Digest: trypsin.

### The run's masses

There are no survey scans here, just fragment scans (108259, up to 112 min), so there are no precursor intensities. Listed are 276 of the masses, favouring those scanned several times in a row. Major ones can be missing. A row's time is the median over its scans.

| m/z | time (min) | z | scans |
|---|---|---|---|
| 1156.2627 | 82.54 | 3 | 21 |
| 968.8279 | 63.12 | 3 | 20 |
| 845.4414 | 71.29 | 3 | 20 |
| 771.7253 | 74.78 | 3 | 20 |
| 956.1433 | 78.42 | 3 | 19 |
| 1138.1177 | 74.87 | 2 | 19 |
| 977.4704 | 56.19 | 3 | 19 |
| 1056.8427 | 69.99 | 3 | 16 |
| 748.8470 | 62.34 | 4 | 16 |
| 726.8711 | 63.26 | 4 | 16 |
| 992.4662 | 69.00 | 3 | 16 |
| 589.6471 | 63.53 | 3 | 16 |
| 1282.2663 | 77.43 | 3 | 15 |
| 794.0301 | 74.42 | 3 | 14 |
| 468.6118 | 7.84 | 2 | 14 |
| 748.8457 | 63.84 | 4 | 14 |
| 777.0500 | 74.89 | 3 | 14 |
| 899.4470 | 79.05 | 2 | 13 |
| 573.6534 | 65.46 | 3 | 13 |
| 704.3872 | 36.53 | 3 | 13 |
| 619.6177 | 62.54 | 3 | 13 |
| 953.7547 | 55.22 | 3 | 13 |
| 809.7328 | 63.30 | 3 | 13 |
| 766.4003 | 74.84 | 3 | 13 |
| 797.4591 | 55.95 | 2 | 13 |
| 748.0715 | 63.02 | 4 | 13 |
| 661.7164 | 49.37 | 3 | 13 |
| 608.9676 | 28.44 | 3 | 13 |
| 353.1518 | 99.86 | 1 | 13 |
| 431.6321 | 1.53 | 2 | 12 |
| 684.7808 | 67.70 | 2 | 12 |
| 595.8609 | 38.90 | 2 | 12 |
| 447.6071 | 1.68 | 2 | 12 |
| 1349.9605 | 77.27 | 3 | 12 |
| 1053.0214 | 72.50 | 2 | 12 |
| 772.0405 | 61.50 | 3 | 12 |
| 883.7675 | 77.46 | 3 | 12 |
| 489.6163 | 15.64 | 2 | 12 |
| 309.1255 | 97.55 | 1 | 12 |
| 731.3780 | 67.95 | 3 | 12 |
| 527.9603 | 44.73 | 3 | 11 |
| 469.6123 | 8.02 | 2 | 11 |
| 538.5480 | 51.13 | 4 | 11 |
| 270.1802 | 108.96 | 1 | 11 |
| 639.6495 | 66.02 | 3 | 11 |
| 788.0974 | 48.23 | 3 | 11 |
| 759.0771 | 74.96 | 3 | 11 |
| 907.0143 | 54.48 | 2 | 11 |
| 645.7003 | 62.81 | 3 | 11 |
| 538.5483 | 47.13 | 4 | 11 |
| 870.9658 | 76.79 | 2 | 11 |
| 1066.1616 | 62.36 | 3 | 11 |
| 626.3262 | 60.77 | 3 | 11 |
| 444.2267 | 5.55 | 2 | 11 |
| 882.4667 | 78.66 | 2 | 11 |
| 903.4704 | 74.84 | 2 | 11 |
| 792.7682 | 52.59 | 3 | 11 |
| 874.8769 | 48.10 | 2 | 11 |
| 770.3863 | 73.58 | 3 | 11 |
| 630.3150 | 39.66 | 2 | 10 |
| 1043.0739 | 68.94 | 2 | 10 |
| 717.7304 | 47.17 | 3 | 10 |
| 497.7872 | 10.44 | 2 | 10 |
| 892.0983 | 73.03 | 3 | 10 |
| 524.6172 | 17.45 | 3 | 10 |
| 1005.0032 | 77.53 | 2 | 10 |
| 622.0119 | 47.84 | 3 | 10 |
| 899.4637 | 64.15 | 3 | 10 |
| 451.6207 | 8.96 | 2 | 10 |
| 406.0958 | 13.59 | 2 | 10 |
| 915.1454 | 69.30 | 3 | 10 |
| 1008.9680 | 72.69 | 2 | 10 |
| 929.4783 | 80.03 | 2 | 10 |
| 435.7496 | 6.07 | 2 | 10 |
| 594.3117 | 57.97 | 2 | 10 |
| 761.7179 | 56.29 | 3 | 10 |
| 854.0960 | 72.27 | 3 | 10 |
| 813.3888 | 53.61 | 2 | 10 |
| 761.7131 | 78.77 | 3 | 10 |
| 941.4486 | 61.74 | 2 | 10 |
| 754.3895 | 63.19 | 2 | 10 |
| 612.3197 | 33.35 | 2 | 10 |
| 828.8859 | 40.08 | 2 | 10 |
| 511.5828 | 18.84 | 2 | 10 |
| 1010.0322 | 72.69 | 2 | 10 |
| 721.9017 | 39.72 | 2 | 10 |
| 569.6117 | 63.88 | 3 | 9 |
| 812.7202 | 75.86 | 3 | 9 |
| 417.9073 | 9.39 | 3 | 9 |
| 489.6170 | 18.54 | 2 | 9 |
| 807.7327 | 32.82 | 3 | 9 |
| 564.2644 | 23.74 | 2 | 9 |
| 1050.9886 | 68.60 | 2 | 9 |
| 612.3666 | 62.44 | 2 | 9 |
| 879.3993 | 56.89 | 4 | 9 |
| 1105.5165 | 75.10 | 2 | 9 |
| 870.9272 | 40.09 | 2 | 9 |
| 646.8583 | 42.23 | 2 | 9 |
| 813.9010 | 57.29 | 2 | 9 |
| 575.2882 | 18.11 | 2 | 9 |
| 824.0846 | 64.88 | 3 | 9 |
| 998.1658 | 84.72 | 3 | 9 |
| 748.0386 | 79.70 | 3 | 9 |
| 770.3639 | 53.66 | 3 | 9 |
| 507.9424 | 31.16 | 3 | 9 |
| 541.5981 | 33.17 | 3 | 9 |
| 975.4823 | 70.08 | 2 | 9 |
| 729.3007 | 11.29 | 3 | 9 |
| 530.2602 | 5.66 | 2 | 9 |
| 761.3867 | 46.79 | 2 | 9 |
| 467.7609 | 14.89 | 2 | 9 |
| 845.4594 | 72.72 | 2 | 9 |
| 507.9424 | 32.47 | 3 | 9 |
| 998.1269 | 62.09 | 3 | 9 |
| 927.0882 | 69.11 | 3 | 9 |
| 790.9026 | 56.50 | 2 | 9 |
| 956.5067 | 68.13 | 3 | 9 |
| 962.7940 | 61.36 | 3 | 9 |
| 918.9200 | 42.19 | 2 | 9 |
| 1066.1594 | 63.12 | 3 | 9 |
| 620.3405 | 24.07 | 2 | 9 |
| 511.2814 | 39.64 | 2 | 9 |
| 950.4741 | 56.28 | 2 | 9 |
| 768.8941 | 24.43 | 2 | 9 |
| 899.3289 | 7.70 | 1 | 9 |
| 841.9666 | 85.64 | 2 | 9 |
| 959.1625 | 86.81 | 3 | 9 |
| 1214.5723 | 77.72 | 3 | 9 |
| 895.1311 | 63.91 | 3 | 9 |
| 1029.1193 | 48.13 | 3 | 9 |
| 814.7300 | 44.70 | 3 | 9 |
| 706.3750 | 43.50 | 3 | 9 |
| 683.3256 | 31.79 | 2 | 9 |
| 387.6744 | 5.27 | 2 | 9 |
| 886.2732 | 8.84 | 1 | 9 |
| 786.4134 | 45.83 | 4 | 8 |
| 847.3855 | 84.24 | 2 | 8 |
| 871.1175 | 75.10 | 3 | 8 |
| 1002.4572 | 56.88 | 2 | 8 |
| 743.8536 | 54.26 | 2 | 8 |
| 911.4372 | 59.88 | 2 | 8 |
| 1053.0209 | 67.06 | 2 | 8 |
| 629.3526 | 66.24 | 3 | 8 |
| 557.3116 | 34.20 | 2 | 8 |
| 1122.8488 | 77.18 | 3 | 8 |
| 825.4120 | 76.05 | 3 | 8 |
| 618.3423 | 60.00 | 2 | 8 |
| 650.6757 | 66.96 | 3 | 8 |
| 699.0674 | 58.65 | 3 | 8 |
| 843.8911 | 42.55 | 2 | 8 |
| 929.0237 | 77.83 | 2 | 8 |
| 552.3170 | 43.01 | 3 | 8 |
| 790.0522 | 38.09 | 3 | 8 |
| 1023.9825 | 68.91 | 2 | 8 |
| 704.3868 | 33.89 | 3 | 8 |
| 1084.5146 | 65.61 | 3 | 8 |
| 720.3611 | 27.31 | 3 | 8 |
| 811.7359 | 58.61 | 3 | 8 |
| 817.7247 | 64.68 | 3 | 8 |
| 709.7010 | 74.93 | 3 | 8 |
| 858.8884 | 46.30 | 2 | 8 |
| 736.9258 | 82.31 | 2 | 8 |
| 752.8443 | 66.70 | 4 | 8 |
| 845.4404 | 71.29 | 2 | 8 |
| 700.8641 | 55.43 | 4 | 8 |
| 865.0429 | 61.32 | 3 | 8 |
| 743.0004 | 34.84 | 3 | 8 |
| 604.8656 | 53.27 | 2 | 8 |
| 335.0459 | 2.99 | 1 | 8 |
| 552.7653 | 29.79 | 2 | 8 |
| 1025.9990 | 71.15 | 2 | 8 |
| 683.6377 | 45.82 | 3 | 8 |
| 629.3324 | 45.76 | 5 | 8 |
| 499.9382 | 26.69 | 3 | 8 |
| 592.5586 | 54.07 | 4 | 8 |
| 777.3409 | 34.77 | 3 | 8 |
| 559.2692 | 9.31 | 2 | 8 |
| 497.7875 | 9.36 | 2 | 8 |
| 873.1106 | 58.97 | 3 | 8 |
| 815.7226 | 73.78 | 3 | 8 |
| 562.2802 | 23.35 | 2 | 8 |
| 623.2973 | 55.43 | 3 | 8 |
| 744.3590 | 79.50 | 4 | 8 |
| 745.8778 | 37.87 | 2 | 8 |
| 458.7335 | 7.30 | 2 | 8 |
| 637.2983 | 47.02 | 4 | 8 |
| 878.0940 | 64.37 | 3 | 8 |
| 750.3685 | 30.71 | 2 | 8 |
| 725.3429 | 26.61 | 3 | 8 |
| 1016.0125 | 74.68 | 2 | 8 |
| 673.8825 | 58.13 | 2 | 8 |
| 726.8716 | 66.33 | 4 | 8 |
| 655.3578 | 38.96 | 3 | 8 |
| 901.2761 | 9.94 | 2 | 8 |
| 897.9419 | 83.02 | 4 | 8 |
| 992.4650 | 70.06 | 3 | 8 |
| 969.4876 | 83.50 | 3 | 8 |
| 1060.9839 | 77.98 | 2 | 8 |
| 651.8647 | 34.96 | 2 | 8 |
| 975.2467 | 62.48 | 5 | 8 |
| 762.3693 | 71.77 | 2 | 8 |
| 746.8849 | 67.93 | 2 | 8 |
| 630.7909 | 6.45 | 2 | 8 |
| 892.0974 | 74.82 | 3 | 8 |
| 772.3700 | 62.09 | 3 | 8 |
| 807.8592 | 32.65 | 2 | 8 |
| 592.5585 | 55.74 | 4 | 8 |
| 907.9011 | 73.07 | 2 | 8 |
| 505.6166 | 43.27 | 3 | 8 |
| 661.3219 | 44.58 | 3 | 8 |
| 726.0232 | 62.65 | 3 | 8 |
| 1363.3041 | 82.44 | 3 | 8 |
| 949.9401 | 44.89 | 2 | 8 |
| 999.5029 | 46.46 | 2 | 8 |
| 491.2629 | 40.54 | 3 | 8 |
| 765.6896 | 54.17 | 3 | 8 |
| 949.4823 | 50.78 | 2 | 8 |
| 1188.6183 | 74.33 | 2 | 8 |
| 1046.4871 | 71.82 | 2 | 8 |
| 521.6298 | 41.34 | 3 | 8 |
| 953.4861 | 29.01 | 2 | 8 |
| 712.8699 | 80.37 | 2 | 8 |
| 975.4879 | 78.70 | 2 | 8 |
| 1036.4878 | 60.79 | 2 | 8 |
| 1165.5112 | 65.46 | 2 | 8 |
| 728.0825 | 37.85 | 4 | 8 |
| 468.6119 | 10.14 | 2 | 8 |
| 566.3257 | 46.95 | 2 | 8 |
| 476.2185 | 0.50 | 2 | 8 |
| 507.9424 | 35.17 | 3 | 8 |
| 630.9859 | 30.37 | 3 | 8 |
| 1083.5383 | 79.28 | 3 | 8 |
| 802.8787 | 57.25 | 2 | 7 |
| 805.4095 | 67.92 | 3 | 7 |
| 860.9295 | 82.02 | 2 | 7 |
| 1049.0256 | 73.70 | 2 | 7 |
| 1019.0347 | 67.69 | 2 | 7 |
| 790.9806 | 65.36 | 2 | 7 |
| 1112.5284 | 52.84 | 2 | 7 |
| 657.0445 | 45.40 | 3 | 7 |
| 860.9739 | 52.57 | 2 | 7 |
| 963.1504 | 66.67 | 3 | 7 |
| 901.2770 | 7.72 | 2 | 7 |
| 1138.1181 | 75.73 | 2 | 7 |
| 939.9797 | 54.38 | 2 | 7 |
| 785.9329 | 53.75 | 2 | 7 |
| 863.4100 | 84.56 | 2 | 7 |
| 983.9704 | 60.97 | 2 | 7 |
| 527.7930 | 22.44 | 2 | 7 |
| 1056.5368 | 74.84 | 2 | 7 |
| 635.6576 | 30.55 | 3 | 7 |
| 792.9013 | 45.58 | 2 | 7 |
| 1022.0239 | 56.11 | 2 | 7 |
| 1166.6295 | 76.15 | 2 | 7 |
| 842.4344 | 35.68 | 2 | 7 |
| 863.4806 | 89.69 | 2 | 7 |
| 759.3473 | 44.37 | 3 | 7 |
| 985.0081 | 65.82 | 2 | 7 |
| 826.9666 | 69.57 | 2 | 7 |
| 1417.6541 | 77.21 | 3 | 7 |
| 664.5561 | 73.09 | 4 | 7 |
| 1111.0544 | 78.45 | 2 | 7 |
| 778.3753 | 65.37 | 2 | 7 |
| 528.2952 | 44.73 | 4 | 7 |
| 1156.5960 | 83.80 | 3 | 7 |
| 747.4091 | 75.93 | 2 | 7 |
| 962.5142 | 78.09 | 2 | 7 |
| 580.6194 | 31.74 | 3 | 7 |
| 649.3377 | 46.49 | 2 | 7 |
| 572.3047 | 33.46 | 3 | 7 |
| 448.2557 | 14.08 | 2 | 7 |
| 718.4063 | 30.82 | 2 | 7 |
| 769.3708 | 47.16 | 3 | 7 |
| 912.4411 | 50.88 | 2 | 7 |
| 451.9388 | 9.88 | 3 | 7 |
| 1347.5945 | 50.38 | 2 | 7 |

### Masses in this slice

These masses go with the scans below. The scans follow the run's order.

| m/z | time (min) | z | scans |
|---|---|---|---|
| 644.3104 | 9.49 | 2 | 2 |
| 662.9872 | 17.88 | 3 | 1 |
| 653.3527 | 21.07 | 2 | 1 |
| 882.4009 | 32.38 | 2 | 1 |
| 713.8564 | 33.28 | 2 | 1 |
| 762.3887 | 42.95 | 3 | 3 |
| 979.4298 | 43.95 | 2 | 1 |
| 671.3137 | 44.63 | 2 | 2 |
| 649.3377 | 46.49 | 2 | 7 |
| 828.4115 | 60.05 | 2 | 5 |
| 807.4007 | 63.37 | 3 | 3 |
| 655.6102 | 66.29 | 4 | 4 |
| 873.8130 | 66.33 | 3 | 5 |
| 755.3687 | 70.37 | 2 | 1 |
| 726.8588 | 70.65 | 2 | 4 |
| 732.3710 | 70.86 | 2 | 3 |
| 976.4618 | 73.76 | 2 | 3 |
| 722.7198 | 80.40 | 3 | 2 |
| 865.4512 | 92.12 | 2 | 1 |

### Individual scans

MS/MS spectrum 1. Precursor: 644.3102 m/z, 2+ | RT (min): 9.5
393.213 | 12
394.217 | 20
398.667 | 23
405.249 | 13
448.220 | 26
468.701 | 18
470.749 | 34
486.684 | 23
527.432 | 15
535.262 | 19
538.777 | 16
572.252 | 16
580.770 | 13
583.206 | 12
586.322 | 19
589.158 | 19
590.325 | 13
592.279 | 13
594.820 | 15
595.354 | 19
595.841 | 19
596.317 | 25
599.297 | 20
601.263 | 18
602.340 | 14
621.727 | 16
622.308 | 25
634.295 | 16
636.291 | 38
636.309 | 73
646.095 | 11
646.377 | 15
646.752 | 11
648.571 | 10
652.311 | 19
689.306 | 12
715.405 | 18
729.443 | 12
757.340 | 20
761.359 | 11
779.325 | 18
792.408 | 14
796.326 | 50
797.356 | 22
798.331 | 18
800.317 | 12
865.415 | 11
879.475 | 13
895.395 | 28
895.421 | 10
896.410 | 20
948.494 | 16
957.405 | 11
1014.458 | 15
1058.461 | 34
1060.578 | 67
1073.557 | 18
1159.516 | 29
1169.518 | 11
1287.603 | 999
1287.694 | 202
Explained peaks: {"y4+": 535.262, "y5+ +T": 636.309, "y6+ +C[Carbamidomethyl]": 796.326, "y6++": 398.667, "y7+ +V": 895.421, "y8+ +Y": 1058.461, "y9+ +T": 1159.516, "b3+ +KTY": 393.213, "b5+ +VC[Carbamidomethyl]": 652.311, "y6-NH3+": 779.325, "b5-H2O+": 634.295, "prec+": 1287.603}
Peptide: KTYVC[Carbamidomethyl]TSC[Carbamidomethyl]LR [very likely]

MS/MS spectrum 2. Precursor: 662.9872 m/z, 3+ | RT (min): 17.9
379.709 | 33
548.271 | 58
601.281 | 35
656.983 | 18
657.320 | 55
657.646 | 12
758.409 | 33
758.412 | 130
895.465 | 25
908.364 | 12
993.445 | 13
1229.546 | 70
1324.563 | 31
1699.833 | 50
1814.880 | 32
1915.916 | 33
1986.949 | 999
Explained peaks: {"y5+": 548.271, "y7+ +PI": 758.412, "y7++": 379.709, "y8+ +H": 895.465, "y15+": 1699.833, "y16+ +D": 1814.880, "y17+ +T": 1915.916, "b8+": 908.364, "b11+ +IAH": 1229.546, "prec-H2O+++": 656.983, "prec-NH3+++": 657.320, "prec+": 1986.949}
Peptide: ATDGEYRDIAHPINSATR [very likely]

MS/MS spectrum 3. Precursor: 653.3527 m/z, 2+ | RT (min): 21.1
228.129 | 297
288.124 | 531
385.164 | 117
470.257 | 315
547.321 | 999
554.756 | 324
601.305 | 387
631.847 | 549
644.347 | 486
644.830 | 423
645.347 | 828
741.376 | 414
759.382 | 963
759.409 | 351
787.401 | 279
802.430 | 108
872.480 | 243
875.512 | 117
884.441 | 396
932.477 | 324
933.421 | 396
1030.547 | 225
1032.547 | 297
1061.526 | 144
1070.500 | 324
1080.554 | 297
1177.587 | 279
Explained peaks: {"y7+": 759.382, "y8+ +L": 872.480, "y10+ +GT": 1030.547, "y11+ +F": 1177.587, "b5+": 547.321, "b8+ +PTG": 802.430, "y7-H2O+": 741.376, "prec-H2O++": 644.347, "prec-NH3++": 644.830}
Peptide: KFGTLPTGEEVK [very likely]

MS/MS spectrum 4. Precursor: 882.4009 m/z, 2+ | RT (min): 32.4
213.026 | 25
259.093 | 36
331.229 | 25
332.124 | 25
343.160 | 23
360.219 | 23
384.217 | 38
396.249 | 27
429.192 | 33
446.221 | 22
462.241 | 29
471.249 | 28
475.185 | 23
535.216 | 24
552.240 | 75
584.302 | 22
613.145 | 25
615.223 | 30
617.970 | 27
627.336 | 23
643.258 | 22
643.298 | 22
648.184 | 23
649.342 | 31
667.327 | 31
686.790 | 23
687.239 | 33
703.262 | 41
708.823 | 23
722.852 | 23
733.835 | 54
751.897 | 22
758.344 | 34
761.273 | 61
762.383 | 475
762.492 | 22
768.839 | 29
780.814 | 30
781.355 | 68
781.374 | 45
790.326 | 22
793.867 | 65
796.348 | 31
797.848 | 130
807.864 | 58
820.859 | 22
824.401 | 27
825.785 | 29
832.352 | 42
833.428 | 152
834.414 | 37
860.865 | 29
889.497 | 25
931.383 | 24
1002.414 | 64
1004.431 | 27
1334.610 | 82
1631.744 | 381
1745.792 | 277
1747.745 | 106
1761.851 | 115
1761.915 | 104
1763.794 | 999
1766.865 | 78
Explained peaks: {"y5+": 552.240, "y7+ +PL": 762.383, "y8+ +A": 833.428, "b4+": 429.192, "b6+ +C[Carbamidomethyl]N": 703.262, "b8+ +DL": 931.383, "b9+ +A": 1002.414, "b15+": 1631.744, "y5-NH3+": 535.216, "b15-NH3++": 807.864, "prec+": 1763.794, "int. NDL": 343.160, "int. PLHN": 462.241}
Peptide: AVEEC[Carbamidomethyl]NDLAPLHNPAN [toss-up]

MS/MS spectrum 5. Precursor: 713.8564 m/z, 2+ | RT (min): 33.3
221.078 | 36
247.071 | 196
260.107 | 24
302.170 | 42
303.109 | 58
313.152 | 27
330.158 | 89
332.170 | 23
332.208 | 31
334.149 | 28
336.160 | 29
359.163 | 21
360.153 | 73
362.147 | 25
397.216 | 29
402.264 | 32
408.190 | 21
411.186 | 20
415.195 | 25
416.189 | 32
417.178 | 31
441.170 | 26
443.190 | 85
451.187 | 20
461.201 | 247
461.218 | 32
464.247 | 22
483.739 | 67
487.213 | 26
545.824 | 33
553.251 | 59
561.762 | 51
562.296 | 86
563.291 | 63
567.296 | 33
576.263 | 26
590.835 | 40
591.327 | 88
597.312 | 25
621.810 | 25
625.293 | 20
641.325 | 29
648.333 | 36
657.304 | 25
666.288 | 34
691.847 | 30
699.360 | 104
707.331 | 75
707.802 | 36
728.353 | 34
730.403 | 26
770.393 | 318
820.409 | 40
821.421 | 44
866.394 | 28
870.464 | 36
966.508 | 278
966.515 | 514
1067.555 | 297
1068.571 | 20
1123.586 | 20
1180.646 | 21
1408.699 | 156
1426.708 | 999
Explained peaks: none
Peptide: no confident match

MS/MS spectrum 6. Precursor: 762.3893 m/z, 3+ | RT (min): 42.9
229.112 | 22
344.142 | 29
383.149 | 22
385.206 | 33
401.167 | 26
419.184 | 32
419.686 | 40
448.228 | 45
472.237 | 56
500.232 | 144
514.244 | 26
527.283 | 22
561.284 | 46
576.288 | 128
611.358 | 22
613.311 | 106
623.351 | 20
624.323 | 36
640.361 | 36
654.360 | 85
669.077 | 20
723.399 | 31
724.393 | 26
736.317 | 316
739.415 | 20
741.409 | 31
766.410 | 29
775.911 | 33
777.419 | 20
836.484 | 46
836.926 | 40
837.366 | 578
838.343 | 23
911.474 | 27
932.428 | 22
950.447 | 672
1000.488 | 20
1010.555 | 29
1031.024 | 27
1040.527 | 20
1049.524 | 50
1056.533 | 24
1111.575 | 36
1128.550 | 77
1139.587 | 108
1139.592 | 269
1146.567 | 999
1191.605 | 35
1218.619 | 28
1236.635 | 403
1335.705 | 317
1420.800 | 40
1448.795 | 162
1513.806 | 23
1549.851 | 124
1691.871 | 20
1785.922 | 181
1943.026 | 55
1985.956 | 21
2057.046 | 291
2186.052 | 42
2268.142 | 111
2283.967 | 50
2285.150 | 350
Explained peaks: {"y3+ +C[Carbamidomethyl]IR": 448.228, "y4+ +Q": 576.288, "y5+ +C[Carbamidomethyl]": 736.317, "y6+ +T": 837.366, "y6++": 419.184, "y7+ +I": 950.447, "y8+ +V": 1049.524, "y9+ +P": 1146.567, "y14++": 836.926, "y15+ +I": 1785.922, "y18+ +DGV": 2057.046, "y19+ +E": 2186.052, "b2+ +VE": 229.112, "b3+ +D": 344.142, "b4+ +G": 401.167, "b5+ +V": 500.232, "b6+ +I": 613.311, "b7+ +K": 741.409, "b10+ +PAT": 1010.555, "b11+ +E": 1139.592, "b12+ +P": 1236.635, "b13+ +V": 1335.705, "b14+ +I": 1448.795, "b15+ +T": 1549.851, "y7-H2O+": 932.428, "y9-H2O+": 1128.550, "b4-H2O+": 383.149, "b7-H2O+": 723.399, "b7-NH3+": 724.393, "b11-H2O++": 561.284, "b12-H2O+": 1218.619, "b15-H2O++": 766.410, "b16-H2O+": 1691.871, "a5+": 472.237, "a14+": 1420.800, "prec+": 2285.150, "int. DGVI": 385.206}
Peptide: VEDGVIKPATEPVITC[Carbamidomethyl]QC[Carbamidomethyl]IR [near certain]

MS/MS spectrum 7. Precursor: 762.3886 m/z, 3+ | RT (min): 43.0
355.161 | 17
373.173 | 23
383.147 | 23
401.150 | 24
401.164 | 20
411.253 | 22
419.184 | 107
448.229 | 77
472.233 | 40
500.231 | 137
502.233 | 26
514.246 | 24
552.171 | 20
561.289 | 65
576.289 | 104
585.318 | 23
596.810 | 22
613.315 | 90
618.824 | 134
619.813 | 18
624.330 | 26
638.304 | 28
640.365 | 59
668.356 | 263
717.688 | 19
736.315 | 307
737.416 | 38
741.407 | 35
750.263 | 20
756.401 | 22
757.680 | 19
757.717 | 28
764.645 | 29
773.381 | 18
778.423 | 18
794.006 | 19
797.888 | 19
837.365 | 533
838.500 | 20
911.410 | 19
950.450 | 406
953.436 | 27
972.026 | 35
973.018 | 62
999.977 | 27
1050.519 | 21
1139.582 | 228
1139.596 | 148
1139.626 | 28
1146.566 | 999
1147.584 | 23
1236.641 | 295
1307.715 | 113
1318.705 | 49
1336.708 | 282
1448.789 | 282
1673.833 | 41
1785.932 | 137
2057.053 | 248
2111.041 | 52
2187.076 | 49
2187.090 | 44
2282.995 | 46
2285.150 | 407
Same precursor as scan 6 and at about the same time. Shared peaks include that scan's y4+, y5+, y6+, y6++, y7+, y9+, y15+ and y18+.
Explained peaks: {"y3+ +C[Carbamidomethyl]IR": 448.229, "y4+ +Q": 576.289, "y5+ +C[Carbamidomethyl]": 736.315, "y6+ +T": 837.365, "y6++": 419.184, "y7+ +I": 950.450, "y9+ +PV": 1146.566, "y10++ +E": 638.304, "y15+": 1785.932, "y18+ +DGV": 2057.053, "b4+": 401.164, "b5+ +V": 500.231, "b6+ +I": 613.315, "b7+ +K": 741.407, "b11+": 1139.596, "b12+ +P": 1236.641, "b12++": 618.824, "b13++ +V": 668.356, "b14+ +I": 1448.789, "b19+": 2111.041, "b11-H2O++": 561.289, "a6+": 585.318, "prec+": 2285.150}
Peptide: VEDGVIKPATEPVITC[Carbamidomethyl]QC[Carbamidomethyl]IR [near certain]

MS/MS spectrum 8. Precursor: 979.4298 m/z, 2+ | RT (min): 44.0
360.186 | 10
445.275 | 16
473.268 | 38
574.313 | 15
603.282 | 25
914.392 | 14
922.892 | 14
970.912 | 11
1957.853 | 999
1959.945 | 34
Explained peaks: {"y5+": 603.282, "y15++": 922.892, "b4+": 473.268, "b5+ +T": 574.313, "y15-NH3++": 914.392, "prec-NH3++": 970.912, "prec+": 1957.853}
Peptide: LPYVTC[Carbamidomethyl]DEETFNDQAR [very likely]

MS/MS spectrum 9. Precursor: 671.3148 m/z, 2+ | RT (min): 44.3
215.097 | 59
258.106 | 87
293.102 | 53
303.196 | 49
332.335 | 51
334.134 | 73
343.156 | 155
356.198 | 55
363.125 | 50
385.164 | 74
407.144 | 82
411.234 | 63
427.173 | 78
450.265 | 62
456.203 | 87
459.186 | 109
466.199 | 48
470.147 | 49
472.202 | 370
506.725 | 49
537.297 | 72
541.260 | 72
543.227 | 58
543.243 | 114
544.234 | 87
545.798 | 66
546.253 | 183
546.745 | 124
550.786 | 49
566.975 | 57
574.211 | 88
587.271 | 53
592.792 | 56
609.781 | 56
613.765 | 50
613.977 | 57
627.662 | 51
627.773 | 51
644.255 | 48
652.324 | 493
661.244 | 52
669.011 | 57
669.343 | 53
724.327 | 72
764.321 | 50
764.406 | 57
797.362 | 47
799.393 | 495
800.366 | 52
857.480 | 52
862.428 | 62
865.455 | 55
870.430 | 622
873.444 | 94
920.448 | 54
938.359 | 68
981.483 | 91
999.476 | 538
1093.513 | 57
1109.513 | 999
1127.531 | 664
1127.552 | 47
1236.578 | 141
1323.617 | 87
Explained peaks: {"y3+ +GVK": 303.196, "y5+ +AY": 537.297, "y6+ +D": 652.324, "y7+ +F": 799.393, "y8+ +A": 870.430, "y9+ +E": 999.476, "y10+ +Q": 1127.531, "b2+ +DV": 215.097, "b3+ +Q": 343.156, "b4+ +E": 472.202, "b5+ +A": 543.243, "y9-H2O+": 981.483, "y10-H2O+": 1109.513, "int. QE": 258.106}
Peptide: DVQEAFDAYGVK [near certain]

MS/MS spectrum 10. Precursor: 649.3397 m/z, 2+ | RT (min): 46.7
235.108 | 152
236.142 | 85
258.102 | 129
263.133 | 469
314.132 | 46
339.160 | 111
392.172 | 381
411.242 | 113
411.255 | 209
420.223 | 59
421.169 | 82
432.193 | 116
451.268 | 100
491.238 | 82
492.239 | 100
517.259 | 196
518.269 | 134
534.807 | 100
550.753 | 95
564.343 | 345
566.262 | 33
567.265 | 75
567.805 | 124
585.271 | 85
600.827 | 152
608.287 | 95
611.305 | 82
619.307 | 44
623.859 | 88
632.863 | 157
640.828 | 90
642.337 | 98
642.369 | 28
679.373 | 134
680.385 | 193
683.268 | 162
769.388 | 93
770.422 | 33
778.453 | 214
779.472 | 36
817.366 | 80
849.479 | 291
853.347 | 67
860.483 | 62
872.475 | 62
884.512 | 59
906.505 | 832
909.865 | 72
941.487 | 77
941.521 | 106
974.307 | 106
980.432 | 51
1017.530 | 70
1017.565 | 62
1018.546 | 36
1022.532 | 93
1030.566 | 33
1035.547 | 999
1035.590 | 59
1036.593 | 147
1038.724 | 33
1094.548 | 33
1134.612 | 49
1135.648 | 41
Explained peaks: {"y3+ +IYR": 451.268, "y4+ +I": 564.343, "y5+ +D": 679.373, "y6+ +V": 778.453, "y7+ +A": 849.479, "y8+ +G": 906.505, "y9+ +E": 1035.547, "y9++": 518.269, "y10+ +V": 1134.612, "y10++": 567.805, "b6+": 619.307, "y9-H2O+": 1017.530, "prec-NH3++": 640.828}
Peptide: YVEGAVDIIYR [near certain]

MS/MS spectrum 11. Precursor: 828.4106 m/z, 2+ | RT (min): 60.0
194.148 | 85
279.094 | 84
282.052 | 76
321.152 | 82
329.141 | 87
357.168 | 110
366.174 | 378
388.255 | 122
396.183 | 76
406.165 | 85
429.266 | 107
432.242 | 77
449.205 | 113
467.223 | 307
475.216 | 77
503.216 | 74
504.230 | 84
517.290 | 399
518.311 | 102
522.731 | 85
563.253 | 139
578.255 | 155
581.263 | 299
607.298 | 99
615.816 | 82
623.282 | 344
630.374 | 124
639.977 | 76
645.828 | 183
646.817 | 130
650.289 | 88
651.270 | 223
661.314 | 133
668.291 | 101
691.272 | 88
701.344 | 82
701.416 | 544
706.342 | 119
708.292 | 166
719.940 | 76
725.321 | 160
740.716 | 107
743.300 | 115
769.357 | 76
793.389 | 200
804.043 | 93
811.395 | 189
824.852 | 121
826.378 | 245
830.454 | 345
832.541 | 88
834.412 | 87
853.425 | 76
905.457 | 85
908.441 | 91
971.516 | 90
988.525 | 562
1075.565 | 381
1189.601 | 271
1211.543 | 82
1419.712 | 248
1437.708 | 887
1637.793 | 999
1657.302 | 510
Explained peaks: {"y4+": 388.255, "y5+ +E": 517.290, "y6+ +I": 630.374, "y7+ +A": 701.416, "y8+ +E": 830.454, "y10+ +GT": 988.525, "y11+ +S": 1075.565, "y12+ +N": 1189.601, "y13++ +T": 645.828, "y14+ +F": 1437.708, "b3+ +AFF": 366.174, "b4+ +T": 467.223, "b5+ +N": 581.263, "b6+ +S": 668.291, "b7+ +G": 725.321, "b8+ +T": 826.378, "y10-NH3+": 971.516, "y14-H2O+": 1419.712, "b5-H2O+": 563.253, "b6-H2O+": 650.289, "b6-NH3+": 651.270, "b7-NH3+": 708.292}
Peptide: AFFTNSGTEAIEGALK [near certain]

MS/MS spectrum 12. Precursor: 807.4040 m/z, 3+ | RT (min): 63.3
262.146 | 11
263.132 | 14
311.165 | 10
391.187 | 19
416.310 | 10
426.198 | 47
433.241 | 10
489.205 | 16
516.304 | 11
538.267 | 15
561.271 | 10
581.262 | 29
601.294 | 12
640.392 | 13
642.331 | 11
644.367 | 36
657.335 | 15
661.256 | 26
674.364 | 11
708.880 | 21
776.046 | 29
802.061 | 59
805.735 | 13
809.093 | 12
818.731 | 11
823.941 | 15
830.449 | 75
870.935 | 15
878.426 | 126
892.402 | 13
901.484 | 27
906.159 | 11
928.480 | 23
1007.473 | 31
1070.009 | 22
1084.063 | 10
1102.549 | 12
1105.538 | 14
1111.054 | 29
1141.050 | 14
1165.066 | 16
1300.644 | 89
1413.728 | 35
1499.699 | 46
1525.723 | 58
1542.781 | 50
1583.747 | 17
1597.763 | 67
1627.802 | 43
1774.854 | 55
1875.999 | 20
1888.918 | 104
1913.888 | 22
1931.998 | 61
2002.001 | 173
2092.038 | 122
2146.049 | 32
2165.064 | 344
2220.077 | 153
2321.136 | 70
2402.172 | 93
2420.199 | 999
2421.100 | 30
Explained peaks: {"y2+ +SR": 262.146, "y5+ +FGD": 581.262, "y7++ +TV": 391.187, "y8+ +P": 878.426, "y9+ +E": 1007.473, "y12++ +KVI": 674.364, "y15++ +EGL": 823.941, "y18+ +GDI": 1931.998, "y19+ +C[Carbamidomethyl]": 2092.038, "y20+ +Q": 2220.077, "y21+ +T": 2321.136, "b4+": 489.205, "b6+ +GD": 661.256, "b11++": 601.294, "b12+ +V": 1300.644, "b13+ +I": 1413.728, "b14+ +E": 1542.781, "b16++ +PT": 870.935, "y10-H2O+": 1102.549, "b3-H2O+": 311.165, "b14-NH3+": 1525.723, "prec+": 2420.199}
Peptide: VTQC[Carbamidomethyl]GDIEGLKVIEPTVFGDSR [near certain]

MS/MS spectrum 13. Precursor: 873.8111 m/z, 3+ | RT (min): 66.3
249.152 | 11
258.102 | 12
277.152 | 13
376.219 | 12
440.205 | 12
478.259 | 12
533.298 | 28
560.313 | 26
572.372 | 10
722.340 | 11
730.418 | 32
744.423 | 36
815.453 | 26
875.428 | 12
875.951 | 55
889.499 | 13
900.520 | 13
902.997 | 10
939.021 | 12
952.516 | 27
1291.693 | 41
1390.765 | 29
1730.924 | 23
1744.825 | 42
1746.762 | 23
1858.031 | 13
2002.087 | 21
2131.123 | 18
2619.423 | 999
Explained peaks: {"y6+": 572.372, "y8+ +GD": 744.423, "y9+ +A": 815.453, "y10+ +H": 952.516, "y11++ +L": 533.298, "y13+ +PE": 1291.693, "y14+ +V": 1390.765, "y18+": 1858.031, "y20+ +GS": 2002.087, "y21+ +E": 2131.123, "b2+ +LY": 277.152, "b3+ +V": 376.219, "b16++": 902.997, "prec+": 2619.423}
Peptide: LYVLEGSKPIEVPELHAGDIGAIAK [toss-up]; or LYVLEGSKPLEVPELHAGDIGAIAK [toss-up]
Mass alone cannot separate the I and L versions.

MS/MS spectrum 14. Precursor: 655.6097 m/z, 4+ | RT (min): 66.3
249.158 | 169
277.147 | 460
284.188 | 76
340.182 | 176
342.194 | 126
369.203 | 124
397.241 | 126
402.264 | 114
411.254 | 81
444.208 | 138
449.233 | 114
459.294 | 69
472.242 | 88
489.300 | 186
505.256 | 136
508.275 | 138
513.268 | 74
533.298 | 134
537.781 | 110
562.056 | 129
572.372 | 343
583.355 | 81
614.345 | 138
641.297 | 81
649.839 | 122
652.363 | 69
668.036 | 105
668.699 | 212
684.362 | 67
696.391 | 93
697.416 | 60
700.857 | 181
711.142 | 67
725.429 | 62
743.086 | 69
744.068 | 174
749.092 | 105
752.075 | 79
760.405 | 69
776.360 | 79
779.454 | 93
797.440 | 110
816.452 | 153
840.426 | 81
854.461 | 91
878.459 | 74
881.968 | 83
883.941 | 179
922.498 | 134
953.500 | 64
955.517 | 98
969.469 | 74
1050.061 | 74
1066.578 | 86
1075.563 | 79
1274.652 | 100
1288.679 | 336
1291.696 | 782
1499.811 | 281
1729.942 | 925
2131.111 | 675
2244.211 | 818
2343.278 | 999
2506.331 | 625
Explained peaks: {"y4+": 402.264, "y5+ +G": 459.294, "y6+ +I": 572.372, "y11++": 533.298, "y13+ +PE": 1291.696, "y15++ +EV": 760.405, "y17+ +PI": 1729.942, "y20+++ +GSK": 668.036, "y21+ +E": 2131.111, "y22+ +L": 2244.211, "y23+ +V": 2343.278, "y24+ +Y": 2506.331, "b4+": 489.300, "y9-H2O+": 797.440, "y13-NH3+": 1274.652, "a2+": 249.158, "int. PIE": 340.182}
Peptide: LYVLEGSKPIEVPELHAGDIGAIAK [toss-up]; or LYVLEGSKPLEVPELHAGDIGAIAK [toss-up]
Mass alone cannot separate the I and L versions.

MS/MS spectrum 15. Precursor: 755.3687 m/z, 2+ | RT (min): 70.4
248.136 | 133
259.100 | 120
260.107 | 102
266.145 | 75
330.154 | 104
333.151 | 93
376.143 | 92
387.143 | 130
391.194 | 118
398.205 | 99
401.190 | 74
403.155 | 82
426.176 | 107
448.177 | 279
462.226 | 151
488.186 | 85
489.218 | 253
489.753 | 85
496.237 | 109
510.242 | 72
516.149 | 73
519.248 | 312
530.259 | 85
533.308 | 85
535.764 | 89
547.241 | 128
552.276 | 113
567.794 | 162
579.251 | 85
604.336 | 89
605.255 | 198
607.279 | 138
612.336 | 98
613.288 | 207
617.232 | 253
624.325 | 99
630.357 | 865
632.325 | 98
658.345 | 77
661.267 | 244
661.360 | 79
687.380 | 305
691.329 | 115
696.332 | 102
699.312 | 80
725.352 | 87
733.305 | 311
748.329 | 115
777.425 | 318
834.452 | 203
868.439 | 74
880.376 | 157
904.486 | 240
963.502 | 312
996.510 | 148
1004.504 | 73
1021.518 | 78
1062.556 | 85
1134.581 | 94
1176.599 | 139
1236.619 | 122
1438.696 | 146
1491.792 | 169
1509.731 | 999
Explained peaks: {"y4+": 533.308, "y5+ +P": 630.357, "y6+ +F": 777.425, "y8+ +DA": 963.502, "y9+ +V": 1062.556, "y12++ +FGD": 691.329, "b3+ +[Carbamidomethyl]-AFG": 333.151, "b4+ +D": 448.177, "b5+ +V": 547.241, "b7+ +DA": 733.305, "b8+ +F": 880.376, "a2+": 248.136, "a5+": 519.248, "prec+": 1509.731}
Peptide: [Carbamidomethyl]-AFGDVDAFPLC[Carbamidomethyl]IK [likely]

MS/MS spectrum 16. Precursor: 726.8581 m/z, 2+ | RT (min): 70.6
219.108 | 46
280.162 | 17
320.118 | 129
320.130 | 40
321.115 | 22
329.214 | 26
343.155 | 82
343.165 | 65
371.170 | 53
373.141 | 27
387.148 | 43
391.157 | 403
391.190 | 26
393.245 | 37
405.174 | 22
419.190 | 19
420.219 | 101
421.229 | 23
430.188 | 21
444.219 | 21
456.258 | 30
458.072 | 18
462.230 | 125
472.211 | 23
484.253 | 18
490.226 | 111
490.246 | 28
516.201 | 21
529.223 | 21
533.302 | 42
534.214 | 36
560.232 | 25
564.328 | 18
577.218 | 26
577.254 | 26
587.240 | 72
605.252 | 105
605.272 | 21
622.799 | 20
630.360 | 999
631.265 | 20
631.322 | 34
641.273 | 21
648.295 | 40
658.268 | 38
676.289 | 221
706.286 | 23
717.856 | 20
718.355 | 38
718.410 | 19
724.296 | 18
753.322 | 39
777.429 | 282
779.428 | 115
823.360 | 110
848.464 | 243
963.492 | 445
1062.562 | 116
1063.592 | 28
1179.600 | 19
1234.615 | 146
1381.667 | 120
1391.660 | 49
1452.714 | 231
Explained peaks: {"y3+ +C[Carbamidomethyl]IK": 420.219, "y4+ +L": 533.302, "y5+ +P": 630.360, "y6+ +F": 777.429, "y7+ +A": 848.464, "y8+ +D": 963.492, "y9+ +V": 1062.562, "y11+ +GD": 1234.615, "y12+ +F": 1381.667, "b2+ +AF": 219.108, "b4+ +GD": 391.157, "b5+ +V": 490.226, "b6+ +D": 605.252, "b7+ +A": 676.289, "b8+ +F": 823.360, "b5-H2O+": 472.211, "b6-H2O+": 587.240, "a5+": 462.230, "a6+": 577.254, "a7+": 648.295, "prec-H2O++": 717.856, "prec-NH3++": 718.355, "prec+": 1452.714, "int. PLC[Carbamidomethyl]": 371.170, "int. GDVD": 387.148, "int. FGDV": 419.190, "int. PLC[Carbamidomethyl]I": 484.253}
Peptide: AFGDVDAFPLC[Carbamidomethyl]IK [near certain]

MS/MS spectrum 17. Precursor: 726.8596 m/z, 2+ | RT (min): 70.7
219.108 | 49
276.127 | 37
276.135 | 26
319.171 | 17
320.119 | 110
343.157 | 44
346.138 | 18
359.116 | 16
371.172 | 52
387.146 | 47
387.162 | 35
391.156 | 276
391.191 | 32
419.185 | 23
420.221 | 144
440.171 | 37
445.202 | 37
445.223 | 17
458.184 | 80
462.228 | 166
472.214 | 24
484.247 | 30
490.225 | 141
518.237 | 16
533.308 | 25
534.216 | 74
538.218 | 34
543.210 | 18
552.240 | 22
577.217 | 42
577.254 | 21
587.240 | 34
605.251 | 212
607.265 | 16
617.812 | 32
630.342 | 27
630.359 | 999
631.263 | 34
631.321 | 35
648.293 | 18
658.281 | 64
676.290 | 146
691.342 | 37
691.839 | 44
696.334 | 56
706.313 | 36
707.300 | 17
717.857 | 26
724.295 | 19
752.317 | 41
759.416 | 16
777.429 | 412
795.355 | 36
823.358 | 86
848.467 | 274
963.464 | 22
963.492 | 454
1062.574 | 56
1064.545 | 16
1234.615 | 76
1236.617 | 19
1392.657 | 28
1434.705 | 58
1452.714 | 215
The same precursor as scan 16 and at about the same time. Recurring here: scan 16's y3+, y4+, y5+, y6+, y7+, y8+, y9+ and y11+.
Explained peaks: {"y3+ +C[Carbamidomethyl]IK": 420.221, "y4+ +L": 533.308, "y5+ +P": 630.359, "y6+ +F": 777.429, "y7+ +A": 848.467, "y8+ +D": 963.492, "y9+ +V": 1062.574, "y11+ +GD": 1234.615, "y11++": 617.812, "y12++ +F": 691.342, "b2+ +AF": 219.108, "b3+ +G": 276.135, "b4+ +D": 391.156, "b5+ +V": 490.225, "b6+ +D": 605.251, "b7+ +A": 676.290, "b8+ +F": 823.358, "b5-H2O+": 472.214, "b6-H2O+": 587.240, "b7-H2O+": 658.281, "a6+": 577.254, "a7+": 648.293, "prec-H2O++": 717.857, "prec+": 1452.714, "int. PLC[Carbamidomethyl]": 371.172, "int. FPLC[Carbamidomethyl]": 518.237, "y12++ isotope": 691.839}
Peptide: AFGDVDAFPLC[Carbamidomethyl]IK [near certain]

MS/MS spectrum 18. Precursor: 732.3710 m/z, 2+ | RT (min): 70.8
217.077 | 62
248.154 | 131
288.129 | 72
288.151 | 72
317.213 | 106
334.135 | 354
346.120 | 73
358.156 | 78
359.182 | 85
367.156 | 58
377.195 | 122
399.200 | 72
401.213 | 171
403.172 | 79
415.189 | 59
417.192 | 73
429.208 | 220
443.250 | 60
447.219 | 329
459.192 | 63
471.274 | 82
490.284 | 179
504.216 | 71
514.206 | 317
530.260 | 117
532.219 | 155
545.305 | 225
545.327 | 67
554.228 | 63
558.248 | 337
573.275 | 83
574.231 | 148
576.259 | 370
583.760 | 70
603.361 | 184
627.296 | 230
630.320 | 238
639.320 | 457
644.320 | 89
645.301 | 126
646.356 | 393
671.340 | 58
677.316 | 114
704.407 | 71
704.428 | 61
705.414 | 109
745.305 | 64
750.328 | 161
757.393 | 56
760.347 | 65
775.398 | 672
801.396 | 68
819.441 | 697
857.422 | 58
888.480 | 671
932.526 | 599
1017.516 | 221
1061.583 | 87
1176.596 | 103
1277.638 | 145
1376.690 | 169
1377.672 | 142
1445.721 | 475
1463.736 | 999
Explained peaks: {"y3+ +LGK": 317.213, "y5+ +PM": 545.305, "y6+ +T": 646.356, "y7+ +E": 775.398, "y8+ +I": 888.480, "y9+ +E": 1017.516, "b3+ +EGF": 334.135, "b4+ +L": 447.219, "b5+ +E": 576.259, "y7-H2O+": 757.393, "y11-H2O++": 630.320, "b4-H2O+": 429.208, "b5-H2O+": 558.248, "b6-H2O+": 671.340, "prec+": 1463.736, "int. PMLG": 399.200}
Peptide: EGFLEIETPMLGK [near certain]

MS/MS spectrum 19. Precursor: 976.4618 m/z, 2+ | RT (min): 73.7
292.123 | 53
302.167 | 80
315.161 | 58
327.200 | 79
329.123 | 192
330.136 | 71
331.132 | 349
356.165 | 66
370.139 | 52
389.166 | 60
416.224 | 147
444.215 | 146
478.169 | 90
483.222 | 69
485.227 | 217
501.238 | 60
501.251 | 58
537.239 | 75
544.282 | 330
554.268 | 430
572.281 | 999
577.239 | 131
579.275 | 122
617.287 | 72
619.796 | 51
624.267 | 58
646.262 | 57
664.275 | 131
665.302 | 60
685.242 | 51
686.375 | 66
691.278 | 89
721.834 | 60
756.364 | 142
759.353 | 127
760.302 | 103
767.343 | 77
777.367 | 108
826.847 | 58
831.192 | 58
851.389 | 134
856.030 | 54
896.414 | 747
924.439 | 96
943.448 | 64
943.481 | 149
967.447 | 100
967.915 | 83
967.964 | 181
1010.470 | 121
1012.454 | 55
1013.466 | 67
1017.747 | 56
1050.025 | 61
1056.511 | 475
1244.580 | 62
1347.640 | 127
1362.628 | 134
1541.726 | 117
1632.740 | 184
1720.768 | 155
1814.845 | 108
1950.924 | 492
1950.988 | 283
Explained peaks: {"y5+": 579.275, "y8+ +PGY": 896.414, "y9+ +N": 1010.470, "b4+": 444.215, "b5+ +G": 501.251, "b6+ +A": 572.281, "b8+ +PS": 756.364, "b11+ +SVN": 1056.511, "b16+": 1632.740, "y3-H2O+": 302.167, "y13-H2O+": 1362.628, "b6-H2O+": 554.268, "b10-H2O+": 924.439, "b18-H2O+": 1814.845, "a4+": 416.224, "a6+": 544.282, "prec-H2O++": 967.447, "prec-NH3++": 967.964, "int. PGYC[Carbamidomethyl]V": 577.239, "int. PGYC[Carbamidomethyl]VS": 664.275}
Peptide: SWGIGAPSSVNPGYC[Carbamidomethyl]VSLT [very likely]

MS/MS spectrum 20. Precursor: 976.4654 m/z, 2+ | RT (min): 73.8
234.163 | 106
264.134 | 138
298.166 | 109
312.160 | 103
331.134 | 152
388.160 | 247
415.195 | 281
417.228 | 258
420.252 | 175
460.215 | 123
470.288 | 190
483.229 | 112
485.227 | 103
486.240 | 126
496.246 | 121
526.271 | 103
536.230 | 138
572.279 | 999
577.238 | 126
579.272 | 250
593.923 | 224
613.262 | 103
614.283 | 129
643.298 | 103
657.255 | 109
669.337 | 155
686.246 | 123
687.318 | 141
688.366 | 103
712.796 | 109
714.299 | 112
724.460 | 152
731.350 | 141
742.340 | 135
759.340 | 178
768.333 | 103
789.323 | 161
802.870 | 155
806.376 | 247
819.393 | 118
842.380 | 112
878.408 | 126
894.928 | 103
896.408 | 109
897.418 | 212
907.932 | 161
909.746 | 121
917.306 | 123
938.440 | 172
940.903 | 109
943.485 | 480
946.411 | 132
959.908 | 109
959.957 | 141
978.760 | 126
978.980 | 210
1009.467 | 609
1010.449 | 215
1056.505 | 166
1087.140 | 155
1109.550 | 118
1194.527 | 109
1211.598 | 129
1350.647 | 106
Same precursor as scan 19 and at about the same time. The peaks in common include that scan's b6+, b11+, y5+, y8+ and y9+.
Explained peaks: {"y5+": 579.272, "y6+ +Y": 742.340, "y8+ +PG": 896.408, "y9+ +N": 1010.449, "y10+ +V": 1109.550, "b3+ +SWG": 331.134, "b6+ +IGA": 572.279, "b7+ +P": 669.337, "b11+": 1056.505, "y8-H2O+": 878.408, "b5-H2O+": 483.229, "int. PGYC[Carbamidomethyl]V": 577.238}
Peptide: SWGIGAPSSVNPGYC[Carbamidomethyl]VSLT [very likely]

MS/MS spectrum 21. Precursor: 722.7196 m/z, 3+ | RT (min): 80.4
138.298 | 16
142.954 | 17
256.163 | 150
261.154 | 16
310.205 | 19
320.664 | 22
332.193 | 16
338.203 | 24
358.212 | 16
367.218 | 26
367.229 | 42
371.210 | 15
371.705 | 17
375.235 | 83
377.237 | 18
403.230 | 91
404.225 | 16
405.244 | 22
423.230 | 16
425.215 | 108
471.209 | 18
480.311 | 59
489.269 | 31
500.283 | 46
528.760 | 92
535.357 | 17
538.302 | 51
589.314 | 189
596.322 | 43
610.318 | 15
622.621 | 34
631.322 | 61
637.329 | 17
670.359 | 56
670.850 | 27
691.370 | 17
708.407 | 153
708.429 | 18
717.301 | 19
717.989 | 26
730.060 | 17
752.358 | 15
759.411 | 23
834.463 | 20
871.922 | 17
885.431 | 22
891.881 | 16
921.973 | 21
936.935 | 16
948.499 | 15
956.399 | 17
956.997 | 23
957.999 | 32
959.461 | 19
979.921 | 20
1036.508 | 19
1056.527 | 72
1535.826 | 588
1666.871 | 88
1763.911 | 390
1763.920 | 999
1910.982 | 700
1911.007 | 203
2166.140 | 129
Explained peaks: {"y5+": 489.269, "y7+ +TT": 691.370, "y9+ +MH": 959.461, "y10+ +P": 1056.527, "y10++": 528.760, "y13++ +IGI": 670.359, "y15+ +PV": 1535.826, "y16+ +M": 1666.871, "y17+ +P": 1763.920, "y18+ +F": 1911.007, "b3+ +AAI": 256.163, "b4+ +F": 403.230, "b5+ +P": 500.283, "b6+ +M": 631.322, "y15-H2O++": 759.411, "a4+": 375.235, "prec+": 2166.140, "int. AIF": 332.193, "int. IFP": 358.212, "int. PVIG": 367.229, "int. PMPV": 425.215, "int. PVIGI": 480.311, "int. PMPVI": 538.302}
Peptide: AAIFPMPVIGIPMHTTSLGGR [very likely]

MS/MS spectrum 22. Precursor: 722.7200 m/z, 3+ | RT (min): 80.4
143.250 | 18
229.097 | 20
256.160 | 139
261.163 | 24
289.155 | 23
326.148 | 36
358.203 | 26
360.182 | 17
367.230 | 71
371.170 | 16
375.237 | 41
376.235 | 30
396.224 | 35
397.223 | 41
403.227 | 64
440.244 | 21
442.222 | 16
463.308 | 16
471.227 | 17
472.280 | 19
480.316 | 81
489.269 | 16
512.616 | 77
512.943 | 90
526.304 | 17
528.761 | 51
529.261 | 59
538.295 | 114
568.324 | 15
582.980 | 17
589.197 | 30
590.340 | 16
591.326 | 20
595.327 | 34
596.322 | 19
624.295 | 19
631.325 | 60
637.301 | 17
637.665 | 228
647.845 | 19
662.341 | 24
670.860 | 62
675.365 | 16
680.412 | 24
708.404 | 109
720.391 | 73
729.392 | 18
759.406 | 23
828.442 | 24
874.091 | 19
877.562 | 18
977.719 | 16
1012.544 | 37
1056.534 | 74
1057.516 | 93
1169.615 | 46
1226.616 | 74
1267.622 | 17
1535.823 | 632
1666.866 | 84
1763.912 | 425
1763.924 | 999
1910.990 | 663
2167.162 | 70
Same precursor as scan 21 and at about the same time. The peaks in common include scan 21's b6+, y5+, y10+, y10++, y15+, y16+, y17+ and y18+.
Explained peaks: {"y5+": 489.269, "y8+ +HTT": 828.442, "y10+ +PM": 1056.534, "y10++": 528.761, "y11+ +I": 1169.615, "y12+ +G": 1226.616, "y15+ +PVI": 1535.823, "y16+ +M": 1666.866, "y17+ +P": 1763.924, "y18+ +F": 1910.990, "y18+++": 637.665, "y19++ +I": 1012.544, "y19+++": 675.365, "b4+": 403.227, "b6+ +PM": 631.325, "y9-H2O++": 471.227, "y15-H2O++": 759.406, "b14-H2O++": 729.392, "a4+": 375.237, "int. PVIG": 367.230, "int. PVIGI": 480.316, "int. PMPVIG": 595.327, "y10++ isotope": 529.261}
Peptide: AAIFPMPVIGIPMHTTSLGGR [near certain]

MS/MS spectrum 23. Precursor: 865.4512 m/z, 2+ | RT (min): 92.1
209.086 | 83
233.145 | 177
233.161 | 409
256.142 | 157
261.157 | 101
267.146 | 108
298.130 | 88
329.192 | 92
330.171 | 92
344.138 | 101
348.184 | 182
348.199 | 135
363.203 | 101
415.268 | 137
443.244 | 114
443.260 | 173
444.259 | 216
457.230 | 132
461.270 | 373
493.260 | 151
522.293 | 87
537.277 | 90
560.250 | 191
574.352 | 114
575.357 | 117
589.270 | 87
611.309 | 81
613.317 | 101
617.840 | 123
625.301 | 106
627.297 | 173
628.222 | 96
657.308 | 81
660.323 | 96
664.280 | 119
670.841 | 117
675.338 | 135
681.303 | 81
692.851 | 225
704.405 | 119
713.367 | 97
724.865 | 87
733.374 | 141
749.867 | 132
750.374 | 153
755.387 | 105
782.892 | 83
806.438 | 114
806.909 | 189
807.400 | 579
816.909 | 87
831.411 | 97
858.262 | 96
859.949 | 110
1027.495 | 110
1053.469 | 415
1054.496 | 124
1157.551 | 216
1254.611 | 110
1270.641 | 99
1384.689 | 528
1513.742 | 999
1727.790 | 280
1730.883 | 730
Explained peaks: {"y4+": 493.260, "y7++ +HPW": 457.230, "y8+ +N": 1027.495, "b2+ +FI": 261.157, "b3+ +S": 348.184, "b4+ +L": 461.270, "b5+ +L": 574.352, "b11+": 1384.689, "b11++": 692.851, "b12+ +E": 1513.742, "b13++ +V": 806.909, "y13-H2O++": 782.892, "b4-H2O+": 443.260, "a2+": 233.161, "int. SLLE": 443.244}
Peptide: FISLLENHPWFEVV [near certain]

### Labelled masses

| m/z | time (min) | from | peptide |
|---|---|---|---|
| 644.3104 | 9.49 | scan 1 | KTYVC[Carbamidomethyl]TSC[Carbamidomethyl]LR |
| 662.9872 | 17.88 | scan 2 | ATDGEYRDIAHPINSATR |
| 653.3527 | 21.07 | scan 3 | KFGTLPTGEEVK |
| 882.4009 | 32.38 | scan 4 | AVEEC[Carbamidomethyl]NDLAPLHNPAN (only a guess) |
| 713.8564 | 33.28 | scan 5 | not assigned |
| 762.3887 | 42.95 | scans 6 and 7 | VEDGVIKPATEPVITC[Carbamidomethyl]QC[Carbamidomethyl]IR |
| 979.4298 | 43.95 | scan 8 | LPYVTC[Carbamidomethyl]DEETFNDQAR |
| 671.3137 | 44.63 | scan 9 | DVQEAFDAYGVK |
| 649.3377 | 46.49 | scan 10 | YVEGAVDIIYR |
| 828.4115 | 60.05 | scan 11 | AFFTNSGTEAIEGALK |
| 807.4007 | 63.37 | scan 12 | VTQC[Carbamidomethyl]GDIEGLKVIEPTVFGDSR |
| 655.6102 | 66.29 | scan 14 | LYVLEGSKPIEVPELHAGDIGAIAK (I or L uncertain) |
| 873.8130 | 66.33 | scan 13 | LYVLEGSKPIEVPELHAGDIGAIAK (I or L uncertain) |
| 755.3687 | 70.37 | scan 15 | [Carbamidomethyl]-AFGDVDAFPLC[Carbamidomethyl]IK (uncertain) |
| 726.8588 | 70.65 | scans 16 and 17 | AFGDVDAFPLC[Carbamidomethyl]IK |
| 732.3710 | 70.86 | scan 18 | EGFLEIETPMLGK |
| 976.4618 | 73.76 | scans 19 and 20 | SWGIGAPSSVNPGYC[Carbamidomethyl]VSLT |
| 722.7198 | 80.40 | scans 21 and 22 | AAIFPMPVIGIPMHTTSLGGR |
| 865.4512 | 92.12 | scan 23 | FISLLENHPWFEVV |